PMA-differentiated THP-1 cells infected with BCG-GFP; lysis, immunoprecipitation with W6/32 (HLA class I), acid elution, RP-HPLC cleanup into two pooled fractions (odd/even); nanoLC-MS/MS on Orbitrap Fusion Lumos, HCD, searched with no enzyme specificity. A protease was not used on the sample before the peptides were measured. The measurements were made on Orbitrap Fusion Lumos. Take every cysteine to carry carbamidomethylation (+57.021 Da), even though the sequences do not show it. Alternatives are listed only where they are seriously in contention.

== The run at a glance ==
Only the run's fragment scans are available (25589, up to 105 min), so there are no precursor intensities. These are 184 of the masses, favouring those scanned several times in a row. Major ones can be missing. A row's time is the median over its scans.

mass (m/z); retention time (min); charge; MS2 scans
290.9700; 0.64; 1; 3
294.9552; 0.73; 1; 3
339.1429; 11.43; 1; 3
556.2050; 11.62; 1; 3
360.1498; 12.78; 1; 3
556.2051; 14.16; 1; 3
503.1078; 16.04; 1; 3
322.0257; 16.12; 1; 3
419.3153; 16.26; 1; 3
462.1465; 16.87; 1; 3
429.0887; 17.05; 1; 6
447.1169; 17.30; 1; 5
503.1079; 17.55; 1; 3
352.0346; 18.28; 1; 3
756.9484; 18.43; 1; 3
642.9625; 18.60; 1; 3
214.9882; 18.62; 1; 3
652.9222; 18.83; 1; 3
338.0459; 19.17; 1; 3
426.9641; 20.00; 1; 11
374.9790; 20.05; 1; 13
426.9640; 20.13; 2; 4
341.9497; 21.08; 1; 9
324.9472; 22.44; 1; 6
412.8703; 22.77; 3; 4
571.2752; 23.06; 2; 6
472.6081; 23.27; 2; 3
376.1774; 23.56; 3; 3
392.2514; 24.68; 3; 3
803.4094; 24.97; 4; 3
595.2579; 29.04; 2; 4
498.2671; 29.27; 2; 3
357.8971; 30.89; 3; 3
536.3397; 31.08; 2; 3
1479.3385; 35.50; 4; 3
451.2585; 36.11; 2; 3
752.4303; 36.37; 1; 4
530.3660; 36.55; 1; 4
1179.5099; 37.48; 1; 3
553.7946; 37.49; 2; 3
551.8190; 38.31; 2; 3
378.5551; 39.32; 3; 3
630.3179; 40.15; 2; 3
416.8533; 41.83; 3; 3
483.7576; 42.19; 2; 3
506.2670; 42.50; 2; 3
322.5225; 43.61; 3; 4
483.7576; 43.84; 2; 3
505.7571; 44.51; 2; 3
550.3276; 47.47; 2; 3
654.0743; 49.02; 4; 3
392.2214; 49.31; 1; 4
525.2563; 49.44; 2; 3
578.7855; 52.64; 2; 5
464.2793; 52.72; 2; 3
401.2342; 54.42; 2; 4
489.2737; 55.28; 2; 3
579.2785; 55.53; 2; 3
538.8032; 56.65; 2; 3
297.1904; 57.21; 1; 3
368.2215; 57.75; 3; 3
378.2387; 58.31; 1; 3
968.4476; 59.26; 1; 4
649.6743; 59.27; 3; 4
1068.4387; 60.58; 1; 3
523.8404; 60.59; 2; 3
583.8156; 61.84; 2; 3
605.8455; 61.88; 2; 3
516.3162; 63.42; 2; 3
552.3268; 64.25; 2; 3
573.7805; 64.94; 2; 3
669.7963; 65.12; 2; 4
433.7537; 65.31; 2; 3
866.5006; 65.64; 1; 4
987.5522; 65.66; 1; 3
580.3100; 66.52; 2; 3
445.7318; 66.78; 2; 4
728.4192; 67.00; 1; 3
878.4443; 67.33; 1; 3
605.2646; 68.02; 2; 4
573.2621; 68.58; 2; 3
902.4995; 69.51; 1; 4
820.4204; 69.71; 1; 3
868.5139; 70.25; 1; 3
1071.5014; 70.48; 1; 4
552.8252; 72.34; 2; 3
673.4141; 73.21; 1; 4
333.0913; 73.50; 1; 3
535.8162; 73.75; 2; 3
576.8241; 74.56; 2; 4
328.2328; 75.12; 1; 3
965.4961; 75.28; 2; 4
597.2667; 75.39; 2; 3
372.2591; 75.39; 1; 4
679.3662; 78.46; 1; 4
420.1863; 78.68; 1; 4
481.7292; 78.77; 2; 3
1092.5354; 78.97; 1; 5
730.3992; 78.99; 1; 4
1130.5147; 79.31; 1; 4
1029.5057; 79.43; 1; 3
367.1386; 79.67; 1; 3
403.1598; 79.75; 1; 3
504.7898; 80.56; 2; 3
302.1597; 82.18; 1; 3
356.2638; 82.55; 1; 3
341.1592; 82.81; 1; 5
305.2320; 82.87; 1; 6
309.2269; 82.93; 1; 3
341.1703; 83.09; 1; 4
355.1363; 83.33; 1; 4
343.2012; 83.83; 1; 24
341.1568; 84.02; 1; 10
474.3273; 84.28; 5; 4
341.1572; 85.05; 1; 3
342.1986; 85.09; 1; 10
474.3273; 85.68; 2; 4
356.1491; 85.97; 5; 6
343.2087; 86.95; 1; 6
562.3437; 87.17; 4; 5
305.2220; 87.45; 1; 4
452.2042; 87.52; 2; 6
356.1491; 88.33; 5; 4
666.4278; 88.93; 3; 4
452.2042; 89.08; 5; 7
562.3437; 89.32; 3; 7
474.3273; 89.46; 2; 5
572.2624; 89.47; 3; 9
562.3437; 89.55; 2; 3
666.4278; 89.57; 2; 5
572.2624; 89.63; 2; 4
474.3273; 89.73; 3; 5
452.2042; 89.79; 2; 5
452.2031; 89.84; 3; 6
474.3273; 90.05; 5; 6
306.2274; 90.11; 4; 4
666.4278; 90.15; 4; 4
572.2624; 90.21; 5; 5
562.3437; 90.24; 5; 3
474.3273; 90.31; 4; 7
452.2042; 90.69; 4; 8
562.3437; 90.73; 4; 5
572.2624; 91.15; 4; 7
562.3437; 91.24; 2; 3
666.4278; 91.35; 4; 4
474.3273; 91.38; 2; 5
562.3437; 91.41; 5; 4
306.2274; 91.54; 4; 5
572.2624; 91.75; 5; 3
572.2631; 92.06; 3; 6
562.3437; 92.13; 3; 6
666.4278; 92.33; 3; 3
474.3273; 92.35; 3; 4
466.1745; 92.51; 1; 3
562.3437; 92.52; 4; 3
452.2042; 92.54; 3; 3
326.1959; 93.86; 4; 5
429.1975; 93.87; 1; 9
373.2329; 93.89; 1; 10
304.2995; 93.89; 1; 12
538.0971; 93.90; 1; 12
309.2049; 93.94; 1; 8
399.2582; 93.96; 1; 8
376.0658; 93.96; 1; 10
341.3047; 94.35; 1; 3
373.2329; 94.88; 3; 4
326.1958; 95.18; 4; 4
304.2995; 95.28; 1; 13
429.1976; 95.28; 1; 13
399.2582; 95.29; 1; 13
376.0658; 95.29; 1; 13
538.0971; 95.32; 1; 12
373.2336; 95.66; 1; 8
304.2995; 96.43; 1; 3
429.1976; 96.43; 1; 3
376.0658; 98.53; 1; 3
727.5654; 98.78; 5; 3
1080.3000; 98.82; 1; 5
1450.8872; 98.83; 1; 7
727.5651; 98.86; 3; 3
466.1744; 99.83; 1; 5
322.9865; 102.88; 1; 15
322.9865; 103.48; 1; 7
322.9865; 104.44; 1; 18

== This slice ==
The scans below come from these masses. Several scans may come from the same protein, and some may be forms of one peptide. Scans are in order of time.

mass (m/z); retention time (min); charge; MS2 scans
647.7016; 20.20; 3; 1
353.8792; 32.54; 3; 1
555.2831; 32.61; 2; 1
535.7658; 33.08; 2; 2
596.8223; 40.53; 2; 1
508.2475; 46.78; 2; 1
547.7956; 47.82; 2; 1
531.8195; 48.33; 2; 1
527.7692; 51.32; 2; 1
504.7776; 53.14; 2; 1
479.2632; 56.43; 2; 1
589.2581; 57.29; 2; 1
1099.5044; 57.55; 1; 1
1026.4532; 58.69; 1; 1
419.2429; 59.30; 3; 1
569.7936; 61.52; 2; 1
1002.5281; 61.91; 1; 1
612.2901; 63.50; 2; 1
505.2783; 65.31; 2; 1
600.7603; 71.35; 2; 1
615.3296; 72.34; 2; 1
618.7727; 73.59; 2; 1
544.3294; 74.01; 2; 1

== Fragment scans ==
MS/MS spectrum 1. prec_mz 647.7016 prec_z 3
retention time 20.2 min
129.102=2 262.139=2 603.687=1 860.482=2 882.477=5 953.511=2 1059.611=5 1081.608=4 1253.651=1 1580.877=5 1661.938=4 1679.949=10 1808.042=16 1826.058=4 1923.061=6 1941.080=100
Assignment: PKRKAEGDAKGDKAKVKD (prob. 90%)
Fragment ions:
262.14 → y2
860.48 → y8
882.48 → b8
953.51 → b9
1059.61 → y10
1081.61 → b10
1253.65 → b12
1580.88 → b15
1661.94 → b16-H2O
1679.95 → b16
1808.04 → b17
1941.08 → precursor

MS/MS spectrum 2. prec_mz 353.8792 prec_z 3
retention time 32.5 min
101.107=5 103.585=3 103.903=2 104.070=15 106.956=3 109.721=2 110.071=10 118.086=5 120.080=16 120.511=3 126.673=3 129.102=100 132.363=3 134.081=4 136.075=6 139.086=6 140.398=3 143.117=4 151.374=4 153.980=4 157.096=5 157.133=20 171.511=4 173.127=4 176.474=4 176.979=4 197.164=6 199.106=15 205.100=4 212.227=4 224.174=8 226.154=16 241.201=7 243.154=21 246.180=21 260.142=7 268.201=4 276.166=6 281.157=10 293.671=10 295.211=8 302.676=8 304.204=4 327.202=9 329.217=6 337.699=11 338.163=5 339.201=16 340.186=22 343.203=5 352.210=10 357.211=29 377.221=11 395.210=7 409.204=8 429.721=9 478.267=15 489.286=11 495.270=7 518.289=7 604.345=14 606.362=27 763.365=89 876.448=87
Assignment: KLDPKTMKV (prob. 99%)
Fragment ions:
101.11 → a1
118.09 → y1
224.17 → b2-H2O
246.18 → y2
327.20 → int PKT
329.22 → a3
339.20 → b3-H2O
340.19 → b3-NH3
343.20 → y6-H2O^2
352.21 → y6^2
357.21 → b3
377.22 → y3
478.27 → y4
489.29 → int KTMK
606.36 → y5

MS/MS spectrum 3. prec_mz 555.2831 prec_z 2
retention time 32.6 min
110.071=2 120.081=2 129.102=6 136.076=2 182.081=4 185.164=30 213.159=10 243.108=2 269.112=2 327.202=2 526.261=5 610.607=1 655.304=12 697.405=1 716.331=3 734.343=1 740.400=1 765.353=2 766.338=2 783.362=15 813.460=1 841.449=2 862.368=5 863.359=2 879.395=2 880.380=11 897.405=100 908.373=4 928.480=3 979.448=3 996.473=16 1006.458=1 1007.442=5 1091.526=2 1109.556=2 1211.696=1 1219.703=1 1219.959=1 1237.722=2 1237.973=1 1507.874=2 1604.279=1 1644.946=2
Assignment: LVNQERTSY (prob. 99%)
Fragment ions:
136.08 → Y immonium
182.08 → y1
185.16 → a2
213.16 → b2
243.11 → int NQ
269.11 → y2
327.20 → b3
526.26 → y4
655.30 → y5
740.40 → b6
765.35 → y6-H2O
766.34 → y6-NH3
783.36 → y6
813.46 → a7
841.45 → b7
879.40 → y7-H2O
880.38 → y7-NH3
897.41 → y7
928.48 → b8
979.45 → y8-NH3
996.47 → y8
1109.56 → precursor

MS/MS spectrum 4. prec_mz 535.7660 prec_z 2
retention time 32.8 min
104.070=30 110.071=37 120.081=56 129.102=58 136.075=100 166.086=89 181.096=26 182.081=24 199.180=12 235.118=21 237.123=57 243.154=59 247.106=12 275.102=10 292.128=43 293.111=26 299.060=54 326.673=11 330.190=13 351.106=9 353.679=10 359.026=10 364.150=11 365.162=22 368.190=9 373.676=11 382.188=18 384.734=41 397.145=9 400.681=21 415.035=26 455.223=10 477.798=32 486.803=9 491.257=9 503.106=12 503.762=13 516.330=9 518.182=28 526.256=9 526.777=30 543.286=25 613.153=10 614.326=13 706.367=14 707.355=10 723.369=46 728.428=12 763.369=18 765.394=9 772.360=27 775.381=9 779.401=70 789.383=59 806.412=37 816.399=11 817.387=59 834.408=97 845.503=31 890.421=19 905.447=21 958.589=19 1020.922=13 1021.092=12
Assignment: no peptide assigned

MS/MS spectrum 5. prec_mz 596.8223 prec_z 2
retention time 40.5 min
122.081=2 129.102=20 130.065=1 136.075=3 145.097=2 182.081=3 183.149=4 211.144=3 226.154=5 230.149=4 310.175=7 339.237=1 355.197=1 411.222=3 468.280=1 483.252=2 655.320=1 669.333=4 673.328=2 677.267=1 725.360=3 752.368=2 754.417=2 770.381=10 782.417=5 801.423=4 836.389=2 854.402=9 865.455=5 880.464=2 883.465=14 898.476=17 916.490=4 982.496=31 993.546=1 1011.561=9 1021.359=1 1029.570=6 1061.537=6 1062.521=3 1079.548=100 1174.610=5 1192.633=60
Assignment: LPKEQWTKY (prob. 99%)
Fragment ions:
136.08 → Y immonium
182.08 → y1
183.15 → a2
211.14 → b2
226.15 → int PK
230.15 → int TK
310.18 → y2
339.24 → b3
355.20 → int PKE
411.22 → y3
468.28 → b4
483.25 → int PKEQ
669.33 → int PKEQW
725.36 → y5
754.42 → a6
770.38 → int PKEQWT
782.42 → b6
836.39 → y6-H2O
854.40 → y6
865.46 → b7-H2O
883.47 → b7
982.50 → y7
993.55 → b8-H2O
1011.56 → b8
1061.54 → y8-H2O
1062.52 → y8-NH3
1079.55 → y8
1192.63 → precursor

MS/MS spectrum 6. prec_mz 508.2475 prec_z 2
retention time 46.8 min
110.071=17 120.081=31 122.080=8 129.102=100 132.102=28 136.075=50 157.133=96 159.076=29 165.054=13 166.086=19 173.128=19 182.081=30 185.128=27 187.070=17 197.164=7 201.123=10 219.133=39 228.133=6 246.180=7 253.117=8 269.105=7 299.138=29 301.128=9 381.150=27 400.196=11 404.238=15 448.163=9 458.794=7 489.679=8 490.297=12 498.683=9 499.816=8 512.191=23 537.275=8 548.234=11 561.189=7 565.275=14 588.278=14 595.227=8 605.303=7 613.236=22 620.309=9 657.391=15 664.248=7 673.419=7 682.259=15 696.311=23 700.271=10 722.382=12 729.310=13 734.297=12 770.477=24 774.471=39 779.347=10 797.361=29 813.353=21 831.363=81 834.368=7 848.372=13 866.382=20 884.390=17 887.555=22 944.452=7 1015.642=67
Assignment: ALNEHMTSL (prob. 99%)
Fragment ions:
110.07 → H immonium
132.10 → y1
157.13 → a2
185.13 → b2
201.12 → y2-H2O
219.13 → y2
381.15 → int NEH
512.19 → int NEHM
537.28 → a5
565.28 → b5
588.28 → y5
696.31 → b6
779.35 → b7-H2O
797.36 → b7
813.35 → y7-H2O
831.36 → y7
866.38 → b8-H2O
884.39 → b8
944.45 → y8

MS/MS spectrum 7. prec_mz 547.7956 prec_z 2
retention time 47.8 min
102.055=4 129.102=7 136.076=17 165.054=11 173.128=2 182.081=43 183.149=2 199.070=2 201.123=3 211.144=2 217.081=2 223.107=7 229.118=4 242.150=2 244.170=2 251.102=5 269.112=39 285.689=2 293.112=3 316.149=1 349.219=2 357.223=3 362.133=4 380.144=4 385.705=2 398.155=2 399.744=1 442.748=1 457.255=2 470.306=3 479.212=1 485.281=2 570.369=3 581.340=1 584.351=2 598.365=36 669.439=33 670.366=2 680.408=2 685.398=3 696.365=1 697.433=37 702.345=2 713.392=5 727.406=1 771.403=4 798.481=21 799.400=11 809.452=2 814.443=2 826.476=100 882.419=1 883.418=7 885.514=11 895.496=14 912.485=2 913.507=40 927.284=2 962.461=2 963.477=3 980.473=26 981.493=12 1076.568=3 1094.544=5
Assignment: LSRLQVESY (prob. 99%)
Fragment ions:
102.06 → E immonium
136.08 → Y immonium
173.13 → a2
182.08 → y1
199.07 → int ES-H2O
201.12 → b2
217.08 → int ES
229.12 → int VE
242.15 → int LQ
251.10 → y2-H2O
269.11 → y2
316.15 → int VES
349.22 → b6^2
357.22 → b3
380.14 → y3-H2O
398.16 → y3
457.26 → b8^2
470.31 → b4
479.21 → y4-H2O
485.28 → int SRLQ
570.37 → a5
581.34 → b5-NH3
598.37 → b5
669.44 → a6
680.41 → b6-NH3
697.43 → b6
798.48 → a7
809.45 → b7-NH3
826.48 → b7
885.51 → a8
895.50 → b8-H2O
913.51 → b8
981.49 → y8

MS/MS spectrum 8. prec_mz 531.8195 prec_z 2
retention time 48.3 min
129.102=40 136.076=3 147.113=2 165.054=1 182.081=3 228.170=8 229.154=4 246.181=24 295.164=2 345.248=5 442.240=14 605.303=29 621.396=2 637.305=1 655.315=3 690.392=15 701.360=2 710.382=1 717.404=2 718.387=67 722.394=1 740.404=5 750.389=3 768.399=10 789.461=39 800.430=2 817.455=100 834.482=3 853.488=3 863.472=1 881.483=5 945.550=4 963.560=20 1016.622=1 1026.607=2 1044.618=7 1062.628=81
Assignment: RVADYIVKV (prob. 99%)
Fragment ions:
136.08 → Y immonium
228.17 → y2-H2O
229.15 → y2-NH3
246.18 → y2
345.25 → y3
442.24 → b4
605.30 → b5
621.40 → y5
690.39 → a6
701.36 → b6-NH3
718.39 → b6
789.46 → a7
800.43 → b7-NH3
817.46 → b7
945.55 → b8
1062.63 → precursor

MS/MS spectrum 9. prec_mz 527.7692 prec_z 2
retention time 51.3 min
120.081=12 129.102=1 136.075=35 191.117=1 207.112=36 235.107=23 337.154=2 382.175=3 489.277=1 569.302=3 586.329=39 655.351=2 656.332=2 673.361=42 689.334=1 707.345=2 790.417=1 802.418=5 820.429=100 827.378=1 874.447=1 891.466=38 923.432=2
Assignment: YAFSPRNSL (prob. 99%)
Fragment ions:
120.08 → F immonium
136.08 → Y immonium
207.11 → a2
235.11 → b2
382.18 → b3
489.28 → y4
569.30 → y5-NH3
586.33 → y5
655.35 → y6-H2O
656.33 → y6-NH3
673.36 → y6
802.42 → y7-H2O
820.43 → y7
874.45 → y8-NH3
891.47 → y8
923.43 → b8

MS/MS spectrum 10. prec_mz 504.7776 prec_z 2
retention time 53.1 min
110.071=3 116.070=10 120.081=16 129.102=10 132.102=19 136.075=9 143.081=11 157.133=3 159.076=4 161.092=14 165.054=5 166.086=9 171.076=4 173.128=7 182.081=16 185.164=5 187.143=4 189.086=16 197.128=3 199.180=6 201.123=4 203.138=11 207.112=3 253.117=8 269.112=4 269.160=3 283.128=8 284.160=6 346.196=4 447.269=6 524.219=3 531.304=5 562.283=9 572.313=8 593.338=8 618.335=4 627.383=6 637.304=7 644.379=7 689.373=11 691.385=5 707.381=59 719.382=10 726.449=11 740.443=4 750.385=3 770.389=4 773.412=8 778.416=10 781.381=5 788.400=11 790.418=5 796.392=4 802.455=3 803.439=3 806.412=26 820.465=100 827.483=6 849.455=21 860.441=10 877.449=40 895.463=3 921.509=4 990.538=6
Assignment: STLNRFSAL (prob. 99%)
Fragment ions:
120.08 → F immonium
132.10 → y1
159.08 → int SA
161.09 → a2
171.08 → b2-H2O
189.09 → b2
203.14 → y2
284.16 → b3-H2O
531.30 → int LNRF
572.31 → b5
593.34 → y5
689.37 → y6-H2O
691.39 → a6
707.38 → y6
719.38 → b6
778.42 → a7
788.40 → b7-H2O
802.46 → y7-H2O
803.44 → y7-NH3
806.41 → b7
820.47 → y7
849.46 → a8
877.45 → b8
921.51 → y8

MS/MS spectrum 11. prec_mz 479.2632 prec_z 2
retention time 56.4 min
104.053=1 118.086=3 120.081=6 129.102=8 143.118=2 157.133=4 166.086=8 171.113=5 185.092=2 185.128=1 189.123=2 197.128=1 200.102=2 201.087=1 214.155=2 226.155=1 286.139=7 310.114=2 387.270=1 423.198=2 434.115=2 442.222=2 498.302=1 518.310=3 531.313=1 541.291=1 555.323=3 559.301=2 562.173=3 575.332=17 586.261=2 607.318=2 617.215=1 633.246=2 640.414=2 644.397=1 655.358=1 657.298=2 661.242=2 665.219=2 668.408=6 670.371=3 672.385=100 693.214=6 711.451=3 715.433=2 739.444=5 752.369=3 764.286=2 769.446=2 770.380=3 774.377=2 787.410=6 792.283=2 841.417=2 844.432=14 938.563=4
Assignment: LGDPGMRVL (prob. 99%)
Fragment ions:
104.05 → M immonium
143.12 → a2
171.11 → b2
286.14 → b3
387.27 → y3
442.22 → int PGMR
518.31 → y4
541.29 → int PGMRV
575.33 → y5
655.36 → y6-NH3
672.39 → y6
770.38 → y7-NH3
787.41 → y7
844.43 → y8

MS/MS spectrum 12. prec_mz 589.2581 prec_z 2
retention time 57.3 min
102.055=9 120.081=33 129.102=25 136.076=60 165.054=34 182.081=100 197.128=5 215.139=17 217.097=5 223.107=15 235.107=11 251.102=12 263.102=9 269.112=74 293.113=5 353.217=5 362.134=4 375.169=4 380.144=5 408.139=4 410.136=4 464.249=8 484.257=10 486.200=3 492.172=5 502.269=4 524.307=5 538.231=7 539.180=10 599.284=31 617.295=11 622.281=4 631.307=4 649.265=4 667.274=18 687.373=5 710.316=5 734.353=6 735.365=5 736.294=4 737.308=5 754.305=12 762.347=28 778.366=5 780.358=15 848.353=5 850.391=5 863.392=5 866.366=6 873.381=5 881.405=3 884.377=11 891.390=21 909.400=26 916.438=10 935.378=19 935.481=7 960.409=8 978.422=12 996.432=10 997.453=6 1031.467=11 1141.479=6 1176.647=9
Assignment: ELKMDYESY (prob. 99%)
Fragment ions:
102.06 → a1
136.08 → Y immonium
182.08 → y1
215.14 → a2
251.10 → y2-H2O
269.11 → y2
293.11 → int YE
353.22 → b3-H2O
375.17 → int KMD
380.14 → y3-H2O
408.14 → int DYE
410.14 → int MDY
484.26 → b4-H2O
502.27 → b4
538.23 → int KMDY
539.18 → int MDYE
599.28 → b5-H2O
617.30 → b5
762.35 → b6-H2O
780.36 → b6
881.41 → a7
891.39 → b7-H2O
909.40 → b7
935.38 → y7
978.42 → b8-H2O
996.43 → b8
Probably co-isolated: FDNDYKTLY, 2+, precursor 589.77. Ions: b2 263.10, b4 492.17, y4 524.31, y5 687.37, b7 884.38, y7 916.44, b8 997.45, y8 1031.47

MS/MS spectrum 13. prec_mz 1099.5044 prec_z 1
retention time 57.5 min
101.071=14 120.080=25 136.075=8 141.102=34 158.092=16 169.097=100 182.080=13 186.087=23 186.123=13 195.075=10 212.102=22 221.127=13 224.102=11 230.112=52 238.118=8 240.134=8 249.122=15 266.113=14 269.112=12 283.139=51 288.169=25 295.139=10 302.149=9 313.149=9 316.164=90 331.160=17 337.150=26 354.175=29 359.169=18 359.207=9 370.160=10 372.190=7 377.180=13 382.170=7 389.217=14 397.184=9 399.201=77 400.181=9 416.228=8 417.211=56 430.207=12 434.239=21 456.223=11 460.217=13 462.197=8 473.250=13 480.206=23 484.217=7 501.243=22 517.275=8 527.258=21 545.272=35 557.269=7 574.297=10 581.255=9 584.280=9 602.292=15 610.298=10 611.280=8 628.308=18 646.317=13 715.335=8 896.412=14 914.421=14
Assignment: NAPAFTQTSY (prob. 99%)
Fragment ions:
101.07 → Q immonium
120.08 → F immonium
136.08 → Y immonium
158.09 → a2
182.08 → y1
186.09 → b2
240.13 → int APA
269.11 → y2
283.14 → b3
313.15 → int TQT-H2O
316.16 → int PAF
331.16 → int TQT
354.18 → b4
359.17 → int FTQ-H2O
370.16 → y3
377.18 → int FTQ
417.21 → int PAFT
473.25 → a5
480.21 → y4-H2O
484.22 → b5-NH3
501.24 → b5
545.27 → int PAFTQ
574.30 → a6
581.26 → y5-H2O
584.28 → b6-H2O
602.29 → b6
646.32 → int PAFTQT
896.41 → y8-H2O
914.42 → y8

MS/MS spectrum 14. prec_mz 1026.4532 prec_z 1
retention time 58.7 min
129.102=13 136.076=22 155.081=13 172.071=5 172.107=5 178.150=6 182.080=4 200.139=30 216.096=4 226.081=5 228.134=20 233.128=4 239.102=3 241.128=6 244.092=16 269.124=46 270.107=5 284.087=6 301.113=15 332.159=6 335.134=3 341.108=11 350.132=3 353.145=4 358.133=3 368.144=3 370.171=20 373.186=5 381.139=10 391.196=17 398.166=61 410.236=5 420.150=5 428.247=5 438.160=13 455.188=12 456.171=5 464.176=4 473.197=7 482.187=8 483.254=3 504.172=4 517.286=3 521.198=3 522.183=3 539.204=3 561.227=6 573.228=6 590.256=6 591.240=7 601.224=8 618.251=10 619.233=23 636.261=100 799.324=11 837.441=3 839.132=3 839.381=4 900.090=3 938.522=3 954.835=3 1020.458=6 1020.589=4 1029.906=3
Assignment: NLYPGNEGY (prob. 99%)
Fragment ions:
136.08 → Y immonium
182.08 → y1
200.14 → a2
228.13 → b2
239.10 → y2
269.12 → int PGN
301.11 → int GNE
350.13 → y3-H2O
358.13 → int GNEG
368.14 → y3
391.20 → b3
398.17 → int PGNE
455.19 → int PGNEG
464.18 → y4-H2O
482.19 → y4
521.20 → y5-H2O
522.18 → y5-NH3
539.20 → y5
618.25 → y6-H2O
619.23 → y6-NH3
636.26 → y6
799.32 → y7

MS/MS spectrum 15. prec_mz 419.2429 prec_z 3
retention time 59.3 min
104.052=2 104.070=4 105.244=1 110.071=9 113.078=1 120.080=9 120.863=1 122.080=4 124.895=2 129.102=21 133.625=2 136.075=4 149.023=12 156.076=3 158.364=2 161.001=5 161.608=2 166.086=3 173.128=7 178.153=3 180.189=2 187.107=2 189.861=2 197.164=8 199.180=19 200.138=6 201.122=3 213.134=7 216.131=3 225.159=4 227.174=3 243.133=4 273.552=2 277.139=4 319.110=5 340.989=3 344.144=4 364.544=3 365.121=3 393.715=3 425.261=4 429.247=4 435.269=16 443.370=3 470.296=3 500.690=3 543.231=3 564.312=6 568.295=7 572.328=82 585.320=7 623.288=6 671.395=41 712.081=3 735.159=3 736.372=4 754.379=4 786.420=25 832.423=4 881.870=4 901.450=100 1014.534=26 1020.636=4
Assignment: KLIDDVHRLF (prob. 99%)
Fragment ions:
110.07 → H immonium
120.08 → F immonium
166.09 → y1
199.18 → int LI-CO
225.16 → b2-NH3
227.17 → int LI
344.14 → int IDD
393.72 → y6^2
435.27 → y3
470.30 → b4
564.31 → y9^2
568.30 → b5-NH3
572.33 → y4
585.32 → b5
671.40 → y5
786.42 → y6
901.45 → y7
1014.53 → y8

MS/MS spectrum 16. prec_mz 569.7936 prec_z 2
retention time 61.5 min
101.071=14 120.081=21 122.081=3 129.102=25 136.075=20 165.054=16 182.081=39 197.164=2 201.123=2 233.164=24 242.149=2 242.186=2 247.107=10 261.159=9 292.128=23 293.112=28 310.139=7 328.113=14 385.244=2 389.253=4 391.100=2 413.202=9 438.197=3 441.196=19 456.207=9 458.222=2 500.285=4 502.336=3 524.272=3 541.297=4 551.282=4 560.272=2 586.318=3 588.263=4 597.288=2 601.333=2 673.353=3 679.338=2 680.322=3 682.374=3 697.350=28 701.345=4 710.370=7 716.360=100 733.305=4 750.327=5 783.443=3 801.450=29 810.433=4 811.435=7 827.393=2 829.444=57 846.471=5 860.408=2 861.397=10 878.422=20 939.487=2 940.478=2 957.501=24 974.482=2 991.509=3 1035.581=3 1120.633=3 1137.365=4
Assignment: FLKPDDIQY (prob. 99%)
Fragment ions:
101.07 → Q immonium
120.08 → F immonium
136.08 → Y immonium
182.08 → y1
233.16 → a2
242.15 → int IQ
242.19 → int LK
261.16 → b2
292.13 → y2-H2O
293.11 → y2-NH3
310.14 → y2
328.11 → int PDD
389.25 → b3
441.20 → int PDDI
456.21 → int KPDD
601.33 → b5
716.36 → b6
733.31 → y6-NH3
750.33 → y6
801.45 → a7
811.44 → b7-H2O
829.44 → b7
860.41 → y7-H2O
861.40 → y7-NH3
878.42 → y7
939.49 → b8-H2O
940.48 → b8-NH3
957.50 → b8
974.48 → y8-NH3
991.51 → y8

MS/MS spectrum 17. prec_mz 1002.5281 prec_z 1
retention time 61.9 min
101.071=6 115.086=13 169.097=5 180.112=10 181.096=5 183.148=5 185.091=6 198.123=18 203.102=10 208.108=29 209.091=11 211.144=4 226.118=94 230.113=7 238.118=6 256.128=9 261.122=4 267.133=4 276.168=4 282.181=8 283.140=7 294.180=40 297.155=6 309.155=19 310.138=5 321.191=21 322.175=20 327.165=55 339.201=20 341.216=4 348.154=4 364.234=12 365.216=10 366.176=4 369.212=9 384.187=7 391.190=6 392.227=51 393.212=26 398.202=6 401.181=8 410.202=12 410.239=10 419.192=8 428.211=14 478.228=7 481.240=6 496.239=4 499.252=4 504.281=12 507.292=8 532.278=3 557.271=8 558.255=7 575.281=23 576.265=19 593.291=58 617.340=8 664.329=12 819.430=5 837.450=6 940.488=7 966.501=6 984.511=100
Assignment: QPIAPQTTF (prob. 99%)
Fragment ions:
101.07 → a1
169.10 → int AP
183.15 → int PI-CO
185.09 → int TT-H2O
198.12 → a2
203.10 → int TT
211.14 → int PI
226.12 → b2
230.11 → int QT
267.13 → y2
282.18 → int PIA
297.16 → int APQ
309.16 → int PQT-H2O
327.17 → int PQT
339.20 → b3
392.23 → b4-H2O
393.21 → b4-NH3
398.20 → int APQT
410.24 → b4
428.21 → int PQTT
478.23 → y4-H2O
496.24 → y4
507.29 → b5
575.28 → y5-H2O
576.27 → y5-NH3
593.29 → y5
617.34 → b6-H2O
664.33 → y6
819.43 → b8-H2O
837.45 → b8
984.51 → precursor-H2O

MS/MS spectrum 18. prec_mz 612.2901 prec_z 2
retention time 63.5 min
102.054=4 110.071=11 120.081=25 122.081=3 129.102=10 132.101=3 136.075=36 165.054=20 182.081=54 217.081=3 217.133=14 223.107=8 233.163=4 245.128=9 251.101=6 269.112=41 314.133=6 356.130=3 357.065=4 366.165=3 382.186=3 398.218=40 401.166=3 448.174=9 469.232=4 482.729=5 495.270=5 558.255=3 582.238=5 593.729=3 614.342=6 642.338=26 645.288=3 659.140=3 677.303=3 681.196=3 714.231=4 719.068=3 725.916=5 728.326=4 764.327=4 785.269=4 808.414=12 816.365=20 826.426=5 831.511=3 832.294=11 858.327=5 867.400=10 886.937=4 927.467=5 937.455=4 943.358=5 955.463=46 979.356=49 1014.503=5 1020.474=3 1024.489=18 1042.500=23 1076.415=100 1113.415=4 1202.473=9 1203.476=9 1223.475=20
Assignment: FLHPFPSESY (prob. 99%)
Fragment ions:
102.05 → E immonium
110.07 → H immonium
120.08 → F immonium
136.08 → Y immonium
182.08 → y1
217.08 → int SE
217.13 → int PF-CO
233.16 → a2
245.13 → int PF
251.10 → y2-H2O
269.11 → y2
314.13 → int PSE
382.19 → int HPF
398.22 → b3
401.17 → int PSES
469.23 → b8-H2O^2
495.27 → b4
558.26 → int PFPSE
582.24 → y5
614.34 → a5
642.34 → b5
645.29 → int PFPSES
808.41 → b7-H2O
826.43 → b7
927.47 → a8
937.46 → b8-H2O
955.46 → b8
1014.50 → a9
1024.49 → b9-H2O
1042.50 → b9

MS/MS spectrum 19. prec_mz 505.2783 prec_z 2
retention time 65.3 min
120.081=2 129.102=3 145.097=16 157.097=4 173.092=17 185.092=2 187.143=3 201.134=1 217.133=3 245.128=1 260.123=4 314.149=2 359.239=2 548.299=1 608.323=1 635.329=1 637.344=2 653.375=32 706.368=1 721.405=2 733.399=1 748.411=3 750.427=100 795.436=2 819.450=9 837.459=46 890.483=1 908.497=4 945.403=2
Assignment: TASPFFRAL (prob. 99%)
Fragment ions:
120.08 → F immonium
145.10 → a2
157.10 → int SP-CO
173.09 → b2
185.09 → int SP
217.13 → int PF-CO
245.13 → int PF
260.12 → b3
359.24 → y3
548.30 → int PFFR
653.38 → y5
733.40 → y6-NH3
750.43 → y6
819.45 → y7-H2O
837.46 → y7
890.48 → y8-H2O
908.50 → y8

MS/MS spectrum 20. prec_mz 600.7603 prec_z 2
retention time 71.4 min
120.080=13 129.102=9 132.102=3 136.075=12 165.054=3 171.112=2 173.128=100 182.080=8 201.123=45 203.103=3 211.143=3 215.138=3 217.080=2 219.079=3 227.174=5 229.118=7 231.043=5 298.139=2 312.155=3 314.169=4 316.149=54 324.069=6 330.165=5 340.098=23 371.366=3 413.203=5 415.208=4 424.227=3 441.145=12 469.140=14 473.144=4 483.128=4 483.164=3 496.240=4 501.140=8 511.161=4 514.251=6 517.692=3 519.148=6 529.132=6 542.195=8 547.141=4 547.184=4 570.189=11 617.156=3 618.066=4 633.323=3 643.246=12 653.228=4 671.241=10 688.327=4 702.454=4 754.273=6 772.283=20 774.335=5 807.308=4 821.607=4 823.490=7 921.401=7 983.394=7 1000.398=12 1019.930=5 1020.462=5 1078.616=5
Assignment: unidentified

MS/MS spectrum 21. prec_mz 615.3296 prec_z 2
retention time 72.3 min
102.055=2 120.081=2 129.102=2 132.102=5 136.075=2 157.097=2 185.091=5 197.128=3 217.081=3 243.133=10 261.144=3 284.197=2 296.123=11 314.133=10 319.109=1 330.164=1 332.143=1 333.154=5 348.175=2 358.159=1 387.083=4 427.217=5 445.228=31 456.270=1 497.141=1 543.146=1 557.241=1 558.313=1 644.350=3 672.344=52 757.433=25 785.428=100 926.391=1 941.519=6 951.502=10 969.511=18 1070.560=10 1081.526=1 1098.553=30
Assignment: RLWSEIPSEI (prob. 99%)
Fragment ions:
102.06 → E immonium
132.10 → y1
157.10 → int PS-CO
185.09 → int PS
217.08 → int SE
243.13 → y2-H2O
261.14 → y2
296.12 → int PSE-H2O
314.13 → int PSE
330.16 → y3-H2O
348.18 → y3
427.22 → y4-H2O
445.23 → y4
456.27 → b3
558.31 → y5
644.35 → a5
672.34 → b5
757.43 → a6
785.43 → b6
941.52 → a8
951.50 → b8-H2O
969.51 → b8
1070.56 → a9
1081.53 → b9-NH3
1098.55 → b9

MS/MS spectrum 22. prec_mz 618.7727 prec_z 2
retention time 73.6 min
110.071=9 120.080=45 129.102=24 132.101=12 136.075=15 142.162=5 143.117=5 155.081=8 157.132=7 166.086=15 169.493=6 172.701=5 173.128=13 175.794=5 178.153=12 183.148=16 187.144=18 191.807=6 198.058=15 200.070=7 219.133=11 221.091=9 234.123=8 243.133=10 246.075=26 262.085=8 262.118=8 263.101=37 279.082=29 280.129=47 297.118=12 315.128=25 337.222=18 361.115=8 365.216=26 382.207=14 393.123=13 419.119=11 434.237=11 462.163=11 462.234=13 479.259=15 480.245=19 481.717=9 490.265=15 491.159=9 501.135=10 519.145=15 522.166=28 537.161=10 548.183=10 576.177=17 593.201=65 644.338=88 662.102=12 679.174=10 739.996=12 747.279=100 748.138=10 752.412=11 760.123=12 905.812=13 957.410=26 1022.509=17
Assignment: M[+15.9949]MNEAPGPINF (prob. 75%); alternatively MM[+15.9949]NEAPGPINF (prob. 25%)
Fragment ions, taking the likeliest candidate:
120.08 → F immonium
155.08 → int PG
166.09 → y1
262.12 → y2-H2O
263.10 → y2-NH3
279.08 → b2
280.13 → y2
297.12 → int NEA-H2O
315.13 → int NEA
365.22 → int PGPI
382.21 → int GPIN
393.12 → b3
479.26 → int PGPIN
490.27 → y4
522.17 → b4
576.18 → b5-NH3
593.20 → b5
644.34 → y6
747.28 → b7
957.41 → b9

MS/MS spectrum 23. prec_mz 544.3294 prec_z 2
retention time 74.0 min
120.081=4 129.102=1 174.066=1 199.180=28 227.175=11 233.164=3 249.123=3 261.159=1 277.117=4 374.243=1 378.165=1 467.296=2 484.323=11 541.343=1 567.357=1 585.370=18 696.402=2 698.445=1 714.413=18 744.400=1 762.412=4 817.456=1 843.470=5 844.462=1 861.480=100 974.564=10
Assignment: IIFETPLRV (prob. 99%)
Fragment ions:
120.08 → F immonium
199.18 → a2
227.18 → b2
233.16 → int IF-CO
249.12 → int FE-CO
261.16 → int IF
277.12 → int FE
374.24 → b3
378.17 → int FET
467.30 → y4-NH3
484.32 → y4
567.36 → y5-H2O
585.37 → y5
696.40 → y6-H2O
714.41 → y6
843.47 → y7-H2O
861.48 → y7
974.56 → y8

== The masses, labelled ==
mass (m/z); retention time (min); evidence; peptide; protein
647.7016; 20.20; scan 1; PKRKAEGDAKGDKAKVKD; HMGN2
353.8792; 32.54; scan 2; KLDPKTMKV; CCAR1
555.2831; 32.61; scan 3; LVNQERTSY; NLRP3
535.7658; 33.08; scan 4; no label; -
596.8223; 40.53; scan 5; LPKEQWTKY; UQCRB
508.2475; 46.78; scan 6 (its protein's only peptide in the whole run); ALNEHMTSL; ARIH2 (rests on one peptide)
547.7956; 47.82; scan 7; LSRLQVESY; EPG5
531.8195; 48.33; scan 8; RVADYIVKV; SLC10A4
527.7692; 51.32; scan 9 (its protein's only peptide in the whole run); YAFSPRNSL; IL10RB (rests on one peptide)
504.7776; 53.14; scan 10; STLNRFSAL; EIF4G1
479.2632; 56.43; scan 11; LGDPGMRVL; NLRP3
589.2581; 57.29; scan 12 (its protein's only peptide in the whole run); ELKMDYESY; DNAI3 (rests on one peptide)
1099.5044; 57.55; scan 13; NAPAFTQTSY; PCDHB2 (or a close relative)
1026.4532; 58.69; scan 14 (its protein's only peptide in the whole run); NLYPGNEGY; SUPT20H (rests on one peptide)
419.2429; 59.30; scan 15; KLIDDVHRLF; SRPRA
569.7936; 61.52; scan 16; FLKPDDIQY; SF3B1
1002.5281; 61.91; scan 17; QPIAPQTTF; CCAR1
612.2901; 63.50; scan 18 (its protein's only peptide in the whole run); FLHPFPSESY; SSBP4 (rests on one peptide)
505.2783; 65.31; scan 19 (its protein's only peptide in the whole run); TASPFFRAL; ARMC5 (rests on one peptide)
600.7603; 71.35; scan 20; no label; -
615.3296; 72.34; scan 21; RLWSEIPSEI; ITPR1
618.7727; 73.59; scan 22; M[+15.9949]MNEAPGPINF (site uncertain); MYL12A (or a close relative)
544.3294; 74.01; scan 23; IIFETPLRV; EIF4G1

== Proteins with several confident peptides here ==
- Scans 2 and 17: 2 peptides of Cell division cycle and apoptosis regulator protein 1 (CCAR1, Q8IX12, Homo sapiens). These scans cover residues 228-236 and 633-641 of its 1150 residues.
- Scans 3 and 11: 2 peptides of NACHT, LRR and PYD domains-containing protein 3 (NLRP3, Q96P20, Homo sapiens). These scans cover residues 583-591 and 753-761 of its 1036 residues.
- Scans 10 and 23: 2 peptides of Eukaryotic translation initiation factor 4 gamma 1 (EIF4G1, Q04637, Homo sapiens). These scans cover residues 1118-1126 and 1491-1499 of its 1599 residues.